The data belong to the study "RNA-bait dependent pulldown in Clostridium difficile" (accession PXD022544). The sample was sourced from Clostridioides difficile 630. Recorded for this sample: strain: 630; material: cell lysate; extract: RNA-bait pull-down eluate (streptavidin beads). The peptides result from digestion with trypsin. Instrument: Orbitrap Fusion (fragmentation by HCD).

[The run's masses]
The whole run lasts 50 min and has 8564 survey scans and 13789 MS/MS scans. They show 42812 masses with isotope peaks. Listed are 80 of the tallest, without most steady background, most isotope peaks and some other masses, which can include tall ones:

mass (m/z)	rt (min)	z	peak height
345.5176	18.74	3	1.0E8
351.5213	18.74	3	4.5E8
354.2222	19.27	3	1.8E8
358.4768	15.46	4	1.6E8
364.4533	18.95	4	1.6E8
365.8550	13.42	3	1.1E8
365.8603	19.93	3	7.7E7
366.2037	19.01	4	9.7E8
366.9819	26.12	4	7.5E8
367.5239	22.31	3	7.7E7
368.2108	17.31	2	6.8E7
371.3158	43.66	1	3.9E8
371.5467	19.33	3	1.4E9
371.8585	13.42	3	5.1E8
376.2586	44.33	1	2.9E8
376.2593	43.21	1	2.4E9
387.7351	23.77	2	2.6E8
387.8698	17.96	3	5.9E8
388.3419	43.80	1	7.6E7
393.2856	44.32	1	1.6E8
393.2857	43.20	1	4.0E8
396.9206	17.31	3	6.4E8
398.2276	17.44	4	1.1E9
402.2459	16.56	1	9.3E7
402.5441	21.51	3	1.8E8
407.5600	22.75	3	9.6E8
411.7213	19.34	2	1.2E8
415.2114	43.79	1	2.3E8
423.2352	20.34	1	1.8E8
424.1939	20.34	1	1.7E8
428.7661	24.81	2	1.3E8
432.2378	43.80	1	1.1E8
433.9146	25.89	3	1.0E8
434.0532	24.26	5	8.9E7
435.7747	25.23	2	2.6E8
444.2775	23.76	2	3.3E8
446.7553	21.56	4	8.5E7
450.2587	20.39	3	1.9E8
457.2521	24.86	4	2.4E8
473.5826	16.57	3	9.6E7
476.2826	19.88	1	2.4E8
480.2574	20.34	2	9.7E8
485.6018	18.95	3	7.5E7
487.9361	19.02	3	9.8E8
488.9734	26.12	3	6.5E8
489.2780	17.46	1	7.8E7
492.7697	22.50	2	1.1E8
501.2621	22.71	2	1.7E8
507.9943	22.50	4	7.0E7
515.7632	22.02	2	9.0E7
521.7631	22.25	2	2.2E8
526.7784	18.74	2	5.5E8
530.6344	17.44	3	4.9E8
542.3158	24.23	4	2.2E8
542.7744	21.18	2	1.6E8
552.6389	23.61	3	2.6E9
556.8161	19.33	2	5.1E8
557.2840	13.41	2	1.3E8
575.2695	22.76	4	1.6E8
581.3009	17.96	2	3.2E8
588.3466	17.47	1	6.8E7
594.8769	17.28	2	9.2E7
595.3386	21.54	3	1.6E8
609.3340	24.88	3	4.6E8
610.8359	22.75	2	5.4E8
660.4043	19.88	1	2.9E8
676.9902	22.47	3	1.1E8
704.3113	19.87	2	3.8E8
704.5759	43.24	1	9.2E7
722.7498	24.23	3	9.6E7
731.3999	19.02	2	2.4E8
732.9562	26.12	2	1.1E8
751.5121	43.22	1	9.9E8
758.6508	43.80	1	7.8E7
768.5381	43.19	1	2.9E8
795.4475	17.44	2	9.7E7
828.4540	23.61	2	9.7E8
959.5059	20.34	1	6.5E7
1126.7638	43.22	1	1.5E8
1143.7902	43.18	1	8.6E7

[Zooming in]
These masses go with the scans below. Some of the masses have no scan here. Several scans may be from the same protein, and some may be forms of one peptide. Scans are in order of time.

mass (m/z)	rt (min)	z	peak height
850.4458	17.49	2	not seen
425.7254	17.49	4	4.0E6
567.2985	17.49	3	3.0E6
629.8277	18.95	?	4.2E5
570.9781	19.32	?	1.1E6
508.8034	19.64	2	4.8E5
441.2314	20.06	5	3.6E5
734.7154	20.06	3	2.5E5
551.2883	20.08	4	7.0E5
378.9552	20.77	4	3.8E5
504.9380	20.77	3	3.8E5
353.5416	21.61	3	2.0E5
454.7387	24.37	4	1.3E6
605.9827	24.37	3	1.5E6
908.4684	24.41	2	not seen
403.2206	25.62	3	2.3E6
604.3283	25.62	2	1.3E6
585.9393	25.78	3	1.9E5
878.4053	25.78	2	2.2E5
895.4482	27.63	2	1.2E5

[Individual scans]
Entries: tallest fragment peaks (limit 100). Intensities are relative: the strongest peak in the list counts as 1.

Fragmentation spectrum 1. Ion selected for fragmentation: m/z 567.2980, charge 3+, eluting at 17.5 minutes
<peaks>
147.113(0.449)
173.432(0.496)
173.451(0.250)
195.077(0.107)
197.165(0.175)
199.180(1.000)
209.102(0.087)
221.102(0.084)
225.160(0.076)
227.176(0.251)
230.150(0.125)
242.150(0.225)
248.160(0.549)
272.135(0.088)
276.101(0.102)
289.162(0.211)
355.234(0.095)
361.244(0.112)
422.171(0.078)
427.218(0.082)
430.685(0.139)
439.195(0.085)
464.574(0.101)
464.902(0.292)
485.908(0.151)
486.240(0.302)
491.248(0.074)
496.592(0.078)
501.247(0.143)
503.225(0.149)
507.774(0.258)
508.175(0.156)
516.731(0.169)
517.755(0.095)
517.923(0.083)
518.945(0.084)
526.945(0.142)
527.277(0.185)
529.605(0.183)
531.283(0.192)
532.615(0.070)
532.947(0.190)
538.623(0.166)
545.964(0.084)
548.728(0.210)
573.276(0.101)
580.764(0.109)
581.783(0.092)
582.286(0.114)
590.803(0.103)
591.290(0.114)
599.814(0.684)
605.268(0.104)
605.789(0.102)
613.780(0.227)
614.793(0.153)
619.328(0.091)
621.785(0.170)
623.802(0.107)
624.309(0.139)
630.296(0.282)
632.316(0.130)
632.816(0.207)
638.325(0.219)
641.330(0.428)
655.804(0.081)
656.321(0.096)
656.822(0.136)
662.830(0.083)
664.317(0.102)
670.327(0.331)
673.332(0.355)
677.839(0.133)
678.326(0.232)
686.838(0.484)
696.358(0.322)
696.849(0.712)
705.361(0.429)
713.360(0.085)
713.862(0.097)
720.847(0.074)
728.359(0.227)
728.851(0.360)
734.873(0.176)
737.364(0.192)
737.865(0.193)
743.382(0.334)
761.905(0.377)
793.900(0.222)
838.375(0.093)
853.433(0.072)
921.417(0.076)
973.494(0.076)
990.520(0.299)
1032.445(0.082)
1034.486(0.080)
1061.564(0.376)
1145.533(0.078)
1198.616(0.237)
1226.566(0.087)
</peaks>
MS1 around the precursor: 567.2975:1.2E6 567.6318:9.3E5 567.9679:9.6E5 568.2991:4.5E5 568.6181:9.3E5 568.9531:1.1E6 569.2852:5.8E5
Top candidate: ILQM(+15.99)HANTREEITK (99%)
From: Elongation factor G (fusA, Q18CF4)
Explained peaks: y1 = 147.113, y2 = 248.160, y3 = 361.244, y5 = 619.328, y8 = 990.520, y9 = 1061.564, y9^2 = 531.283, y10 = 1198.616, y10^2 = 599.814, y11^2 = 673.332, y12^2 = 737.364, y13^2 = 793.900, y13^3 = 529.605, b2 = 227.176, b3 = 355.234, b11^2 = 670.327, y2-H2O = 230.150, y8-NH3 = 973.494, y10-H2O^2 = 590.803, y11-CH4SO^2 = 641.330, y11-H2O^2 = 664.317, y12-CH4SO^2 = 705.361, y12-H2O^2 = 728.359, y12-NH3^2 = 728.851, y13-CH4SO^2 = 761.905, a2 = 199.180, prec-CH4SO^3 = 545.964, y12^2 M+1 = 737.865

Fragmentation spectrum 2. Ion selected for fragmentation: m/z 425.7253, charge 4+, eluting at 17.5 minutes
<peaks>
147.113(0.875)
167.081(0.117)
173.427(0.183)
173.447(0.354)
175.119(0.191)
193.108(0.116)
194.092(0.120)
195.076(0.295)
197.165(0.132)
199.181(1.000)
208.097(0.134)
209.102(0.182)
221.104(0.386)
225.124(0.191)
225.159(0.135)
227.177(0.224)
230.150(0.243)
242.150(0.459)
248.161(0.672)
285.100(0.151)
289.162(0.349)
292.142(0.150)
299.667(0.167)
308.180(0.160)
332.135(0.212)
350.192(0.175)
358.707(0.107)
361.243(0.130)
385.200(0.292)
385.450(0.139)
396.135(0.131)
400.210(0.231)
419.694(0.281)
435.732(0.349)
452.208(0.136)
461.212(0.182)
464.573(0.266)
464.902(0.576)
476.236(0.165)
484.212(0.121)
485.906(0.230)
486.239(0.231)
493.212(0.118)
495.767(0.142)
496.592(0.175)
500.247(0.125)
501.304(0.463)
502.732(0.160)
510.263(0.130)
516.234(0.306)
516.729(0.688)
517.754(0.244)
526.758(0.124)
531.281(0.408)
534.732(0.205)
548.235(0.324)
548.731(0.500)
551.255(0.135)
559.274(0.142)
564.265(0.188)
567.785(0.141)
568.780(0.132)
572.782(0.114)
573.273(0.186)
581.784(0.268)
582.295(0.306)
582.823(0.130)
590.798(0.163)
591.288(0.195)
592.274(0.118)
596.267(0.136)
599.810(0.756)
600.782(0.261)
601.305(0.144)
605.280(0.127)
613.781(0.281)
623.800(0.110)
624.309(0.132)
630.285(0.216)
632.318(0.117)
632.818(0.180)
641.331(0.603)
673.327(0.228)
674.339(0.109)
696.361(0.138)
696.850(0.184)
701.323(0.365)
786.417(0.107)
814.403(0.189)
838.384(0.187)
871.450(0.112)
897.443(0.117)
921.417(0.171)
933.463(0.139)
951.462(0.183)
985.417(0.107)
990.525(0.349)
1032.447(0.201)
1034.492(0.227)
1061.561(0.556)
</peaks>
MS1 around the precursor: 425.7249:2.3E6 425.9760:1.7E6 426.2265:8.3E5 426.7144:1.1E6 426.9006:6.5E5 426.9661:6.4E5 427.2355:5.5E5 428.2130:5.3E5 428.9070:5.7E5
Same neutral mass as scan 1, in a different charge state and at about the same time. Shared peaks include that scan's y1, y2, y3, y8, y9, y9^2, y10^2 and y11^2.
Top candidate: ILQM(+15.99)HANTREEITK (99%)
From: Elongation factor G (fusA, Q18CF4)
Explained peaks: y1 = 147.113, y2 = 248.161, y3 = 361.243, y8 = 990.525, y8^2 = 495.767, y9 = 1061.561, y9^2 = 531.281, y10^2 = 599.810, y10^3 = 400.210, y11^2 = 673.327, b2 = 227.177, y2-H2O = 230.150, y10-H2O^2 = 590.798, y10-NH3^2 = 591.288, y11-CH4SO^2 = 641.331, a2 = 199.181

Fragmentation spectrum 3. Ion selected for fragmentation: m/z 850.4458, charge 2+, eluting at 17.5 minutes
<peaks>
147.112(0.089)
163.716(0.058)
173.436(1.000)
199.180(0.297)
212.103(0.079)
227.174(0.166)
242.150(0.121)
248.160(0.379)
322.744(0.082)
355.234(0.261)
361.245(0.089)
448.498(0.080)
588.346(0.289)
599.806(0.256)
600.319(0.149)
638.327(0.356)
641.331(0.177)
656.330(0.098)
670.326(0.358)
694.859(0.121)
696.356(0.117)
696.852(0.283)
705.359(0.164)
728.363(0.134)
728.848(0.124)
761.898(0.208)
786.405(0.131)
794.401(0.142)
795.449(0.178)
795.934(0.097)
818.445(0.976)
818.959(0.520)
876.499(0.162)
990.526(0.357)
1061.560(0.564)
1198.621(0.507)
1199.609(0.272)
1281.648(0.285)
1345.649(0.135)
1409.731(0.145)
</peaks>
Same neutral mass as scan 1, in a different charge state and at about the same time. The peaks in common include scan 1's b11^2, y1, y2, y3, y8, y9, y10 and y10^2.
Top candidate: ILQM(+15.99)HANTREEITK (99%)
From: Elongation factor G (fusA, Q18CF4)
Explained peaks: y1 = 147.112, y2 = 248.160, y3 = 361.245, y8 = 990.526, y9 = 1061.560, y10 = 1198.621, y10^2 = 599.806, y11 = 1345.649, b2 = 227.174, b3 = 355.234, b11^2 = 670.326, y11-CH4SO = 1281.648, y12-H2O^2 = 728.363, y12-NH3^2 = 728.848, a2 = 199.180, prec-CH4SO^2 = 818.445

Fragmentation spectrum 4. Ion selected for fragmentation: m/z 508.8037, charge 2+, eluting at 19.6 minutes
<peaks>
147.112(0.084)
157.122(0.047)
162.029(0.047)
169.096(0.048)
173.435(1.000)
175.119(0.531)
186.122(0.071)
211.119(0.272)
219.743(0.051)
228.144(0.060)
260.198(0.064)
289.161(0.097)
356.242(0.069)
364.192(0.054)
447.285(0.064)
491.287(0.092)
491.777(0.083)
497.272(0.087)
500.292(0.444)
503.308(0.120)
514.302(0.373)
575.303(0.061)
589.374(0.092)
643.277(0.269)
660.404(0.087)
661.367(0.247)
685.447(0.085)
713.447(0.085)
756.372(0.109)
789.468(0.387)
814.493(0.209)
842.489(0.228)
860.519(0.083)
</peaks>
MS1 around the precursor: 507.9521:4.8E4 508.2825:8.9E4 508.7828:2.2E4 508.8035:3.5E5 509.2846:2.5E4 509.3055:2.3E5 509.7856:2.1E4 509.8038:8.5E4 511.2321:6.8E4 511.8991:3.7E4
Top candidate: ARKFPLER (99%)
From: Elongation factor G (fusA, Q18CF4)
Explained peaks: y1 = 175.119, y4 = 514.302, y5 = 661.367, y6 = 789.468, b2 = 228.144, b3 = 356.242, b4 = 503.308, b6 = 713.447, b7 = 842.489, y4-NH3 = 497.272, b2-NH3 = 211.119, a7 = 814.493, prec-NH3^2 = 500.292

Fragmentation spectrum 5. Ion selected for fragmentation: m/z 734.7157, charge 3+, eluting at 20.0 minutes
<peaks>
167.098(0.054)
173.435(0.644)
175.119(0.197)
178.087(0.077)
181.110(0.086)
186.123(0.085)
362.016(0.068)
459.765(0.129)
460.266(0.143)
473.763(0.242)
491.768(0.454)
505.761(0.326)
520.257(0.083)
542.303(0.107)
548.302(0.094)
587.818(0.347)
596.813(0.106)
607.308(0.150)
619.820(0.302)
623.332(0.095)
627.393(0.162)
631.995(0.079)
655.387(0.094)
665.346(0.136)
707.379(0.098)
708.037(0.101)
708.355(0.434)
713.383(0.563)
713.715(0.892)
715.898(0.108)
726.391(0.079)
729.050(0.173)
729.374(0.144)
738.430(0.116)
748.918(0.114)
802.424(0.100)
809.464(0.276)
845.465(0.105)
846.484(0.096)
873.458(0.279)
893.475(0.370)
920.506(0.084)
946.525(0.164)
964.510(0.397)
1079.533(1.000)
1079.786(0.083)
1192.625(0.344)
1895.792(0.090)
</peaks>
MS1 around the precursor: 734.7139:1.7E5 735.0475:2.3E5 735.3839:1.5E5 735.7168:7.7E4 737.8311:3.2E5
Top candidate: TRNIGIM(+15.99)AHIDAGKTTTTER (99%)
From: Elongation factor G (fusA, Q18CF4)
Explained peaks: y1 = 175.119, y5 = 607.308, y6 = 708.355, y8 = 893.475, y9 = 964.510, y10 = 1079.533, y11 = 1192.625, y11^2 = 596.813, y12^2 = 665.346, b5 = 542.303, b6 = 655.387, b7 = 802.424, b8 = 873.458, b9^2 = 505.761, b11^2 = 619.820, y11-H2O^2 = 587.818, b3-NH3^2 = 178.087, b7-CH4SO = 738.430, b8-CH4SO = 809.464, b9-CH4SO = 946.525, a6 = 627.393, a8 = 845.465, prec-CH4SO^3 = 713.383, prec-NH3^3 = 729.050, internal-GK = 186.123, prec-CH4SO^3 M+1 = 713.715

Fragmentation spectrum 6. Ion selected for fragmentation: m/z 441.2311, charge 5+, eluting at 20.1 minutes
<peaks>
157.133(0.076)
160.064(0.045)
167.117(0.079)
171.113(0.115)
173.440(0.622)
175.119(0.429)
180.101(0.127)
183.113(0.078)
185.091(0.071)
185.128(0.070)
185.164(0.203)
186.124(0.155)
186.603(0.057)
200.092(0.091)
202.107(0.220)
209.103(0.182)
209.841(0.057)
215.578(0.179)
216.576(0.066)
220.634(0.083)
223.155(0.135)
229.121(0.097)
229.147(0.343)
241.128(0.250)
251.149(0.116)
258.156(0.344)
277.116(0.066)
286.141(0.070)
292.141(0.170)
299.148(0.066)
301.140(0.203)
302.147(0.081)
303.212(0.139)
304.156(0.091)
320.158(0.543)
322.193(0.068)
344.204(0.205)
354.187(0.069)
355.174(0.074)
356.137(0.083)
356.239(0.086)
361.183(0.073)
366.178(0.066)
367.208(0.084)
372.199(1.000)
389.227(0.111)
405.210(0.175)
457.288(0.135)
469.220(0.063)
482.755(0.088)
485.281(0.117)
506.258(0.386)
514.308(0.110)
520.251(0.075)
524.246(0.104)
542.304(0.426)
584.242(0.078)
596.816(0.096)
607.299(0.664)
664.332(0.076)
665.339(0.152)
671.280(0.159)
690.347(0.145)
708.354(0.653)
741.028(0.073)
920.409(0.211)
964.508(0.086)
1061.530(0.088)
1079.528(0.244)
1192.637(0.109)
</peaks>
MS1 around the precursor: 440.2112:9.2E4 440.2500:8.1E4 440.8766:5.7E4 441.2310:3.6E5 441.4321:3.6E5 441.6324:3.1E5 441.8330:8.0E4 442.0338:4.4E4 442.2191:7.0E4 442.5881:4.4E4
The same neutral mass as scan 5, in a different charge state and at about the same time. Recurring here: scan 5's b5, y1, y5, y6, y9, y10, y11^2 and y12^2.
Top candidate: TRNIGIM(+15.99)AHIDAGKTTTTER (99%)
From: Elongation factor G (fusA, Q18CF4)
Explained peaks: y1 = 175.119, y2 = 304.156, y3 = 405.210, y4 = 506.258, y5 = 607.299, y6 = 708.354, y9 = 964.508, y9^2 = 482.755, y10 = 1079.528, y11^2 = 596.816, y12^2 = 665.339, b2 = 258.156, b3 = 372.199, b3^2 = 186.603, b4 = 485.281, b5 = 542.304, y6-H2O = 690.347, y10-H2O = 1061.530, b2-NH3 = 241.128, b3-H2O = 354.187, b3-NH3 = 355.174, a3 = 344.204, a4 = 457.288, a5 = 514.308, internal-IG = 171.113, internal-GK = 186.124, internal-AH = 209.103, internal-HI-CO = 223.155, internal-HI = 251.149, internal-M(+15.99)AH = 356.137, internal-HID = 366.178, internal-IM(+15.99)AH = 469.220

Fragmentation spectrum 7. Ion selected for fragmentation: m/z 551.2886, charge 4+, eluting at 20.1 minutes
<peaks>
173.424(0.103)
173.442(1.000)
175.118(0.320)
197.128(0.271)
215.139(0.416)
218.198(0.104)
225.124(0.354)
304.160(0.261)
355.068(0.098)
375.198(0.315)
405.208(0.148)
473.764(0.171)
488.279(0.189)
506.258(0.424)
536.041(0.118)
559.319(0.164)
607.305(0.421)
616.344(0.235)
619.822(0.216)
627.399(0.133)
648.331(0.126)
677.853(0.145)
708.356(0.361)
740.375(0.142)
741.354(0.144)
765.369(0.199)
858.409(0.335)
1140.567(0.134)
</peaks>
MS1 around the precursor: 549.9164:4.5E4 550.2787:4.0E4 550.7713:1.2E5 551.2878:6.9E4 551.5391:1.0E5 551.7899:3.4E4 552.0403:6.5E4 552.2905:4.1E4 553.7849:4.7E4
The same neutral mass as scan 5, in a different charge state and at about the same time. Shared peaks include scan 5's b11^2, y1, y5 and y6.
Top candidate: TRNIGIM(+15.99)AHIDAGKTTTTER (90%)
From: Elongation factor G (fusA, Q18CF4)
Explained peaks: y1 = 175.118, y2 = 304.160, y3 = 405.208, y4 = 506.258, y5 = 607.305, y6 = 708.356, b11^2 = 619.822, y14-H2O^2 = 765.369

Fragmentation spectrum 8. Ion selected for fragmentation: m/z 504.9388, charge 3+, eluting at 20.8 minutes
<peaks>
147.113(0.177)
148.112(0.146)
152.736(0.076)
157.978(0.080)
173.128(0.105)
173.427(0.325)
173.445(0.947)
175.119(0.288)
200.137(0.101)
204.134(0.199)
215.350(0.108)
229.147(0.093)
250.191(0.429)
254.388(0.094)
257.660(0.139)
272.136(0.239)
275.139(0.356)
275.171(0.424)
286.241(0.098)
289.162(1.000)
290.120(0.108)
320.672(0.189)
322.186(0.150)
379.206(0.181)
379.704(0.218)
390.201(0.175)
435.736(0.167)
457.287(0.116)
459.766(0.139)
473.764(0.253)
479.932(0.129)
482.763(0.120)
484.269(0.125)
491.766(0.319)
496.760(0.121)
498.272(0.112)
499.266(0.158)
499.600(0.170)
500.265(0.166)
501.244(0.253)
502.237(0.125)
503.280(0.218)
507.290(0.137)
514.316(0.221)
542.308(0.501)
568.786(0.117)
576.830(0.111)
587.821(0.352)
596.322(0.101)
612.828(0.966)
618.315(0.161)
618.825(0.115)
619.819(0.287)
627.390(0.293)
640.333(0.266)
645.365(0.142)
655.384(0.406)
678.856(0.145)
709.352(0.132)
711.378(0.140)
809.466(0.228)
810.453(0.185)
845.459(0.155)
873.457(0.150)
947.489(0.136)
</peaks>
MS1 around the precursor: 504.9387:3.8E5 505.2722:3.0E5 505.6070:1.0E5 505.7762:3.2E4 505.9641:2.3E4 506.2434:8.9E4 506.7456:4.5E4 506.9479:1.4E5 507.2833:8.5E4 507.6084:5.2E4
Compared with scan 6, the neutral mass is about 689.32 Da lighter. Shared peaks include scan 6's b5. Moved by the same mass, divided by the ion's charge: that scan's y10 to 390.201 (y4 here), y12^2 to 320.672 (y6^2 here).
Top candidate: TRNIGIM(+15.99)AHIDAGK (99%)
From: Elongation factor G (fusA, Q18CF4)
Explained peaks: y1 = 147.113, y2 = 204.134, y3 = 275.171, y4 = 390.201, y5 = 503.280, y6 = 640.333, y6^2 = 320.672, y7 = 711.378, b5 = 542.308, b6 = 655.384, b8 = 873.457, b11^2 = 619.819, b8-CH4SO = 809.466, b9-H2O^2 = 496.760, a6 = 627.390, a8 = 845.459, prec-NH3^3 = 499.266, internal-AHI = 322.186, prec-NH3^3 M+1 = 499.600

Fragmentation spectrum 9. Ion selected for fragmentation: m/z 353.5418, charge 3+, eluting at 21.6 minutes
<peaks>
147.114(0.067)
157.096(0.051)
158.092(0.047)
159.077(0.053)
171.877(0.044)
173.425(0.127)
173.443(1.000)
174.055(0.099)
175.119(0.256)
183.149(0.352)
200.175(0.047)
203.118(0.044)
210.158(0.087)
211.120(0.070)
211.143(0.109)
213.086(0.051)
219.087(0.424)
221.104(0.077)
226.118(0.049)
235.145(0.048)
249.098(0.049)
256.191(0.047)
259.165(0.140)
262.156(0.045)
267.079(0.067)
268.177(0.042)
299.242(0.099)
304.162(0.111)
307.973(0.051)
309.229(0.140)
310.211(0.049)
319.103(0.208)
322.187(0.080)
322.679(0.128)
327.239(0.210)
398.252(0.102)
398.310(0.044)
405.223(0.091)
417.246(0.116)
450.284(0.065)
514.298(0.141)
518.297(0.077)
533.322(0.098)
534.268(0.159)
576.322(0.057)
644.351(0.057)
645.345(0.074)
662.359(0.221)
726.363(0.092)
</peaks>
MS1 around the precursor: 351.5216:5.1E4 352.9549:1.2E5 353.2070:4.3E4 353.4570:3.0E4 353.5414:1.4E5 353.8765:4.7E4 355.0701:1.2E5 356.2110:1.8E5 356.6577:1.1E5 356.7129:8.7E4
Against scan 4, the neutral mass is about 42.01 Da heavier. Shared peaks include that scan's y1 and y4. Moved by the same mass: that scan's b3 to 398.252.
Top candidate: (+42.01)-ARKFPLER (65%); alternatively ARK(+42.01)FPLER (30%)
The fragments leave the site open.
From: Elongation factor G (fusA, Q18CF4)
Explained peaks for the leading candidate: y1 = 175.119, y2 = 304.162, y3 = 417.246, y4 = 514.298, b3 = 398.252, y1-NH3 = 158.092, y5-H2O^2 = 322.187

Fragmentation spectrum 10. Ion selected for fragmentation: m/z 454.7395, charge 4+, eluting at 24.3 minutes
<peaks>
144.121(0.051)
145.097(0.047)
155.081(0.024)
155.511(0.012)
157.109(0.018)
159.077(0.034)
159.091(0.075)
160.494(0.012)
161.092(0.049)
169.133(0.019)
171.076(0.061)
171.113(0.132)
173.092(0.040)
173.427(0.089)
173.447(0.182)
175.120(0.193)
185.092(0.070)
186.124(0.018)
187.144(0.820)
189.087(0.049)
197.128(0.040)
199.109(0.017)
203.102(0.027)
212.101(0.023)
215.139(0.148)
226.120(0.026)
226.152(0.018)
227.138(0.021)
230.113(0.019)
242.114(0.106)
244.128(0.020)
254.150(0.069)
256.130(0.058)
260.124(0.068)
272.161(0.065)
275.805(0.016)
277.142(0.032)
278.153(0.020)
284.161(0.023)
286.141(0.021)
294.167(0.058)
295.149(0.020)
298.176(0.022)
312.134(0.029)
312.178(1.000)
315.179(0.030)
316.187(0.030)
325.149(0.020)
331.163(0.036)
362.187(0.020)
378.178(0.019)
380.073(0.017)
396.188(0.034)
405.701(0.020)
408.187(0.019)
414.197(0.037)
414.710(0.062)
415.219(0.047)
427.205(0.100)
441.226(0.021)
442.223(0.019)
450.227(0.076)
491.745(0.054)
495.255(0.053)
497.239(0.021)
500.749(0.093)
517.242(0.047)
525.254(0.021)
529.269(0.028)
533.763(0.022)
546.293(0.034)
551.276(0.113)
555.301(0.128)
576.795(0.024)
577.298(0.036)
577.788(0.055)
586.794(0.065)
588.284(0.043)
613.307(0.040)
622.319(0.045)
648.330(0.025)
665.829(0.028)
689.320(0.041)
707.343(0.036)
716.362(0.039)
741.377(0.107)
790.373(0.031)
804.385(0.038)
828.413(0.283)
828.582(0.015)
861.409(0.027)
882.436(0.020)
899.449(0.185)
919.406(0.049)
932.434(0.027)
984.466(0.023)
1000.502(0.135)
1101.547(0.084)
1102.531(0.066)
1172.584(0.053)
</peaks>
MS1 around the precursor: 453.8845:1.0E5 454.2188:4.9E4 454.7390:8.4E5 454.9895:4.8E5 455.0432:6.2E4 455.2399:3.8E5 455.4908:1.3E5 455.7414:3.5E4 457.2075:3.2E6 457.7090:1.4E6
Top candidate: GITITSAATTASWKDHR (99%)
From: Elongation factor G (fusA, Q18CF4)
Explained peaks: y1 = 175.120, y2 = 312.178, y3 = 427.205, y4 = 555.301, y4^2 = 278.153, y5 = 741.377, y6 = 828.413, y6^2 = 414.710, y7 = 899.449, y7^2 = 450.227, y8 = 1000.502, y8^2 = 500.749, y9 = 1101.547, y9^2 = 551.276, y10 = 1172.584, y10^2 = 586.794, y11^2 = 622.319, y12^2 = 665.829, y13^2 = 716.362, b2 = 171.113, b3 = 272.161, y1-H2O = 157.109, y2-H2O = 294.167, y2-NH3 = 295.149, y5-H2O^2 = 362.187, y6-H2O^2 = 405.701, y7-H2O^2 = 441.226, y8-H2O^2 = 491.745, y10-H2O^2 = 577.788, y11-H2O^2 = 613.307, y13-H2O^2 = 707.343, b3-H2O = 254.150, internal-AT-CO = 145.097, internal-AT-H2O = 155.081, internal-SA = 159.077, internal-TS-CO = 161.092, internal-TS-H2O = 171.076, internal-AT = 173.092, internal-TT-H2O = 185.092, internal-IT-CO = 187.144, internal-TS = 189.087, internal-IT-H2O = 197.128, internal-TT = 203.102, internal-SAA-H2O = 212.101, internal-IT = 215.139, internal-SAA = 230.113, internal-TSA-H2O = 242.114, internal-KD = 244.128, internal-TSA = 260.124, internal-TIT-H2O = 298.176, internal-WK = 315.179, internal-TIT = 316.187, internal-TSAA = 331.163, internal-SWKD = 517.242, Imm-W = 159.091

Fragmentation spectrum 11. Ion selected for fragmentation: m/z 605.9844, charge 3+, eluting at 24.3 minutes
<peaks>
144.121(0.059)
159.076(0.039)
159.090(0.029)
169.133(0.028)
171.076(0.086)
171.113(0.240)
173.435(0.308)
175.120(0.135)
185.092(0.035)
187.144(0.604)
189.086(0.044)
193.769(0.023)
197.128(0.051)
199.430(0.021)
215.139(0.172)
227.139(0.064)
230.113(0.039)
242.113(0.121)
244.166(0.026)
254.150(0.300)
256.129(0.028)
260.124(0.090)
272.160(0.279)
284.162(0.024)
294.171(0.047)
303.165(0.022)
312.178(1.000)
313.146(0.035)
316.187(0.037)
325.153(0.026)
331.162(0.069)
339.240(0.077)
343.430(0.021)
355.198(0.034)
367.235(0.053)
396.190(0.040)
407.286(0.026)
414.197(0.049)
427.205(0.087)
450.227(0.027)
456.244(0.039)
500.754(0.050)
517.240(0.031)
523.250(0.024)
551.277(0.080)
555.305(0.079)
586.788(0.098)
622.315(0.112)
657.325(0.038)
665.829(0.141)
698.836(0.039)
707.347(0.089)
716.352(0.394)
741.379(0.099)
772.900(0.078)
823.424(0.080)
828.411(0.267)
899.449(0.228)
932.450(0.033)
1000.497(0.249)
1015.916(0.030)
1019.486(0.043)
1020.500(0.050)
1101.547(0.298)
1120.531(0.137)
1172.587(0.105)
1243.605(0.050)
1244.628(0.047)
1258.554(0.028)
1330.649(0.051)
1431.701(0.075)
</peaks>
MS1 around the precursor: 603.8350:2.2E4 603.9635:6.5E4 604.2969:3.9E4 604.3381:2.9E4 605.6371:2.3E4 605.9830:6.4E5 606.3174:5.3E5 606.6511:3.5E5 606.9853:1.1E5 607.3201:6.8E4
The same neutral mass as scan 10, in a different charge state and at about the same time. Recurring here: scan 10's y8^2, y9, y9^2, y10, y10^2, y11^2, y12^2 and y13^2.
Top candidate: GITITSAATTASWKDHR (99%)
From: Elongation factor G (fusA, Q18CF4)
Explained peaks: y1 = 175.120, y2 = 312.178, y3 = 427.205, y4 = 555.305, y5 = 741.379, y6 = 828.411, y7 = 899.449, y7^2 = 450.227, y8 = 1000.497, y8^2 = 500.754, y9 = 1101.547, y9^2 = 551.277, y10 = 1172.587, y10^2 = 586.788, y11 = 1243.605, y11^2 = 622.315, y12 = 1330.649, y12^2 = 665.829, y13 = 1431.701, y13^2 = 716.352, y14^2 = 772.900, y15^2 = 823.424, b2 = 171.113, b3 = 272.160, y12-NH3^2 = 657.325, y13-H2O^2 = 707.347, b3-H2O = 254.150, b4-H2O = 367.235, a3 = 244.166, internal-SA = 159.076, internal-TS-H2O = 171.076, internal-IT-CO = 187.144, internal-TS = 189.086, internal-IT-H2O = 197.128, internal-IT = 215.139, internal-SAA = 230.113, internal-TSA-H2O = 242.113, internal-TSA = 260.124, internal-TIT = 316.187, internal-TSAA = 331.162, internal-SWKD = 517.240, Imm-W = 159.090

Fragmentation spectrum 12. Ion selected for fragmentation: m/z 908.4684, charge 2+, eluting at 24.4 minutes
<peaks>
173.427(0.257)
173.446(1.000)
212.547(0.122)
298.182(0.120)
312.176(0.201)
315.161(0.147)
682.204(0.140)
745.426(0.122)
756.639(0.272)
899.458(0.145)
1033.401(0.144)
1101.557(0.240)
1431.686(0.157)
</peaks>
Same neutral mass as scan 10, in a different charge state and at about the same time. The peaks in common include that scan's y2, y7 and y9.
Top candidate: GITITSAATTASWKDHR (90%)
From: Elongation factor G (fusA, Q18CF4)
Explained peaks: y2 = 312.176, y7 = 899.458, y9 = 1101.557, y13 = 1431.686

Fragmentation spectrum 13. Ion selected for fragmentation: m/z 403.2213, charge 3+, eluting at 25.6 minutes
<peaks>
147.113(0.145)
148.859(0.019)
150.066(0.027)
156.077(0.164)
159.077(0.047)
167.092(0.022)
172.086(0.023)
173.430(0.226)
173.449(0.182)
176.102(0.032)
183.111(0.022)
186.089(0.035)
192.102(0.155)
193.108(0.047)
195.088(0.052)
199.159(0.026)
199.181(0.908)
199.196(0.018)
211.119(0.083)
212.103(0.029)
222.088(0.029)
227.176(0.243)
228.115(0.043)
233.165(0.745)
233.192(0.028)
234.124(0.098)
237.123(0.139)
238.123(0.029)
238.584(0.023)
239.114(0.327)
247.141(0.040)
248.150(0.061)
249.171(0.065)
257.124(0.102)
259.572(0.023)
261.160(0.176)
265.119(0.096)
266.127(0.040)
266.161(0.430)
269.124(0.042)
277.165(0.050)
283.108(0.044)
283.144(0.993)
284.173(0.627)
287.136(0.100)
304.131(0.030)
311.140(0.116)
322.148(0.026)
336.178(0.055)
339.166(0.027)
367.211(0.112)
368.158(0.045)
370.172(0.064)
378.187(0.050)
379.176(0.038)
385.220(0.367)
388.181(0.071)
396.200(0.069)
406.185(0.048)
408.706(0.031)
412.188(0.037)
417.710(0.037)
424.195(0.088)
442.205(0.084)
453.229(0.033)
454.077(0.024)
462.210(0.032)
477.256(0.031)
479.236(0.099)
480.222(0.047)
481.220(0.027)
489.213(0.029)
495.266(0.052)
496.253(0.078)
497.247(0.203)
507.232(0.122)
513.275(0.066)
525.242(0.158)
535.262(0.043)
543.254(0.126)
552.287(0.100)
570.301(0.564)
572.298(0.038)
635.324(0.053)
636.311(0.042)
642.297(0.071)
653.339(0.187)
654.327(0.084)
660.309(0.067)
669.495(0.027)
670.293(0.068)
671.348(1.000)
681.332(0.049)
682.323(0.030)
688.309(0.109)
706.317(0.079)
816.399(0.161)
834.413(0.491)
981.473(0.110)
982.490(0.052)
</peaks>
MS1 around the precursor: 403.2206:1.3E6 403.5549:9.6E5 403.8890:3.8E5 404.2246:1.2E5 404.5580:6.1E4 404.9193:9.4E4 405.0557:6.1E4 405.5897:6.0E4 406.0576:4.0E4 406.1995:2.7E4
Top candidate: ILFYTGQTHK (99%)
From: Elongation factor G (fusA, Q18CF4)
Explained peaks: y1 = 147.113, y2 = 284.173, y3 = 385.220, y4 = 513.275, y5 = 570.301, y6 = 671.348, y6^2 = 336.178, y7 = 834.413, y7^2 = 417.710, y8 = 981.473, b2 = 227.176, y2-H2O = 266.161, y3-H2O = 367.211, y4-H2O = 495.266, y4-NH3 = 496.253, y5-H2O = 552.287, y6-H2O = 653.339, y6-NH3 = 654.327, y7-H2O = 816.399, y7-H2O^2 = 408.706, a2 = 199.181, internal-TG = 159.077, internal-GQ = 186.089, internal-TH-CO = 211.119, internal-LF-CO = 233.165, internal-YT-CO = 237.123, internal-TH = 239.114, internal-LF = 261.160, internal-YT = 265.119, internal-TGQ-H2O = 269.124, internal-FY-CO = 283.144, internal-TGQ = 287.136, internal-FY = 311.140, internal-TGQT = 388.181, internal-FYT = 412.188, internal-GQTH = 424.195

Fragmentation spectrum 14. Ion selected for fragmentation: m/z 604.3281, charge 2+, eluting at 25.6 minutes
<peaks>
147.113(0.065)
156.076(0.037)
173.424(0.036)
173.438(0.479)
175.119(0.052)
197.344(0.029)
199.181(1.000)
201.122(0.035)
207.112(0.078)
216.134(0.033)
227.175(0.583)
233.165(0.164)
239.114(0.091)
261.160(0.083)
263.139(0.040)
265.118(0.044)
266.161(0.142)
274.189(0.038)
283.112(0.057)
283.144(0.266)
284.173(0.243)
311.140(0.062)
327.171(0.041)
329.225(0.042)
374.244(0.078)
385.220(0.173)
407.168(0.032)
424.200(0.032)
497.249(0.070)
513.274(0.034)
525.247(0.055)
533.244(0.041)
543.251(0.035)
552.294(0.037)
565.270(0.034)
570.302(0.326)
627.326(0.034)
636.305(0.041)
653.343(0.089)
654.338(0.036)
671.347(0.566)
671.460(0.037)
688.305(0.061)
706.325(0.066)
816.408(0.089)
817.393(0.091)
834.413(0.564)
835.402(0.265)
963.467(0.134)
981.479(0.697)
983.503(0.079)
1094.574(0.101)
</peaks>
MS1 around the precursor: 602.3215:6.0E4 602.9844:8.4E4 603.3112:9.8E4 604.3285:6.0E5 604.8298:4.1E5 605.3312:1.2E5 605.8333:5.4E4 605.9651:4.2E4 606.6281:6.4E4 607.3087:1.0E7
Same neutral mass as scan 13, in a different charge state and at about the same time. The peaks in common include that scan's y1, y2, y3, y4, y5, y6, y7 and y8.
Top candidate: ILFYTGQTHK (99%)
From: Elongation factor G (fusA, Q18CF4)
Explained peaks: y1 = 147.113, y2 = 284.173, y3 = 385.220, y4 = 513.274, y5 = 570.302, y6 = 671.347, y7 = 834.413, y8 = 981.479, y9 = 1094.574, b2 = 227.175, b3 = 374.244, y2-H2O = 266.161, y5-H2O = 552.294, y6-H2O = 653.343, y6-H2O^2 = 327.171, y7-H2O = 816.408, y7-NH3 = 817.393, y8-H2O = 963.467, a2 = 199.181, internal-LF-CO = 233.165, internal-TH = 239.114, internal-LF = 261.160, internal-YT = 265.118, internal-FY-CO = 283.144, internal-FY = 311.140

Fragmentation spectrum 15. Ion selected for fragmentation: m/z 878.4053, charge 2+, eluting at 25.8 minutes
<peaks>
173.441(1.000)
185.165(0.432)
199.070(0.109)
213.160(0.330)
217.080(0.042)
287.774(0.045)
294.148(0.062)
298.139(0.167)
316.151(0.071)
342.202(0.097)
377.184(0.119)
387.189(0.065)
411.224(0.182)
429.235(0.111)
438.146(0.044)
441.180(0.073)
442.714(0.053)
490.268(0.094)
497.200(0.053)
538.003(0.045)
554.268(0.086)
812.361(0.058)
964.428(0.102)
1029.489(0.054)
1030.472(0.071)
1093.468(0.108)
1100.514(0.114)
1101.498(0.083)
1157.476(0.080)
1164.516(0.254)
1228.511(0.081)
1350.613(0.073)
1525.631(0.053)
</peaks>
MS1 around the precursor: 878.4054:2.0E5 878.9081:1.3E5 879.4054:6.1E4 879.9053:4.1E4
Top candidate: LVESVAETDEELM(+15.99)M(+15.99)K (99%)
From: Elongation factor G (fusA, Q18CF4)
Explained peaks: y2 = 294.148, y3 = 441.180, y4 = 554.268, y6 = 812.361, y9 = 1157.476, y10 = 1228.511, b2 = 213.160, b3 = 342.202, b4 = 429.235, y3-CH4SO = 377.184, y4-CH4SO = 490.268, y8-CH4SO = 964.428, y9-CH4SO = 1093.468, y10-CH4SO = 1164.516, y12-CH4SO = 1350.613, y13-H2O = 1525.631, b4-H2O = 411.224, a2 = 185.165, internal-VES-H2O = 298.139, internal-VES = 316.151, internal-ESVA = 387.189

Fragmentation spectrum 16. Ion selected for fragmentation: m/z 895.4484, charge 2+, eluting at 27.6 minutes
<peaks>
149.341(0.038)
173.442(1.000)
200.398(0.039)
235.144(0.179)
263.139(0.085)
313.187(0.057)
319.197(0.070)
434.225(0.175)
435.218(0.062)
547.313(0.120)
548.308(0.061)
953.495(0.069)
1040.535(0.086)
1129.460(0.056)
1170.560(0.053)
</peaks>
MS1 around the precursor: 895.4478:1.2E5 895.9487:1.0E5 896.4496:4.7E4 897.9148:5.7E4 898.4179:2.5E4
Top candidate: VYSGTLESGSYVLN(+0.98)ATK (90%)
From: Elongation factor G (fusA, Q18CF4)
Explained peaks: y3 = 319.197, y4 = 434.225, y5 = 547.313, y9 = 953.495, y10 = 1040.535, b2 = 263.139, a2 = 235.144

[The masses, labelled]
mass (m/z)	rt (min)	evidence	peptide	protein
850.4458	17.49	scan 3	ILQM(+15.99)HANTREEITK	fusA
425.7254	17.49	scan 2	ILQM(+15.99)HANTREEITK	fusA
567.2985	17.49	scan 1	ILQM(+15.99)HANTREEITK	fusA
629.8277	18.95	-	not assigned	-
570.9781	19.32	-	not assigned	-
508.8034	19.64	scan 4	ARKFPLER	fusA
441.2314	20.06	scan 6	TRNIGIM(+15.99)AHIDAGKTTTTER	fusA
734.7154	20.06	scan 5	TRNIGIM(+15.99)AHIDAGKTTTTER	fusA
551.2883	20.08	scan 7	TRNIGIM(+15.99)AHIDAGKTTTTER	fusA
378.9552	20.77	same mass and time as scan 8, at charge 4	TRNIGIM(+15.99)AHIDAGK	fusA
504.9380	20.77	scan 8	TRNIGIM(+15.99)AHIDAGK	fusA
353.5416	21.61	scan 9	(+42.01)-ARKFPLER (site uncertain)	fusA
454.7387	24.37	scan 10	GITITSAATTASWKDHR	fusA
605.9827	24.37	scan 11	GITITSAATTASWKDHR	fusA
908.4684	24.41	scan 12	GITITSAATTASWKDHR	fusA
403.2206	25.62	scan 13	ILFYTGQTHK	fusA
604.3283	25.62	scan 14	ILFYTGQTHK	fusA
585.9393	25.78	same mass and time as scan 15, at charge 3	LVESVAETDEELM(+15.99)M(+15.99)K	fusA
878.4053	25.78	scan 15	LVESVAETDEELM(+15.99)M(+15.99)K	fusA
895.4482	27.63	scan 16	VYSGTLESGSYVLN(+0.98)ATK	fusA

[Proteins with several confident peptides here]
- Scans 1, 2, 3, 4, 5, 6, 7, 8, 9, 10, 11, 12, 13, 14, 15 and 16: 8 peptides of Elongation factor G (fusA, Q18CF4). These scans cover residues 2-39, 60-76, 214-228, 328-344 and 353-366 of its 688 residues.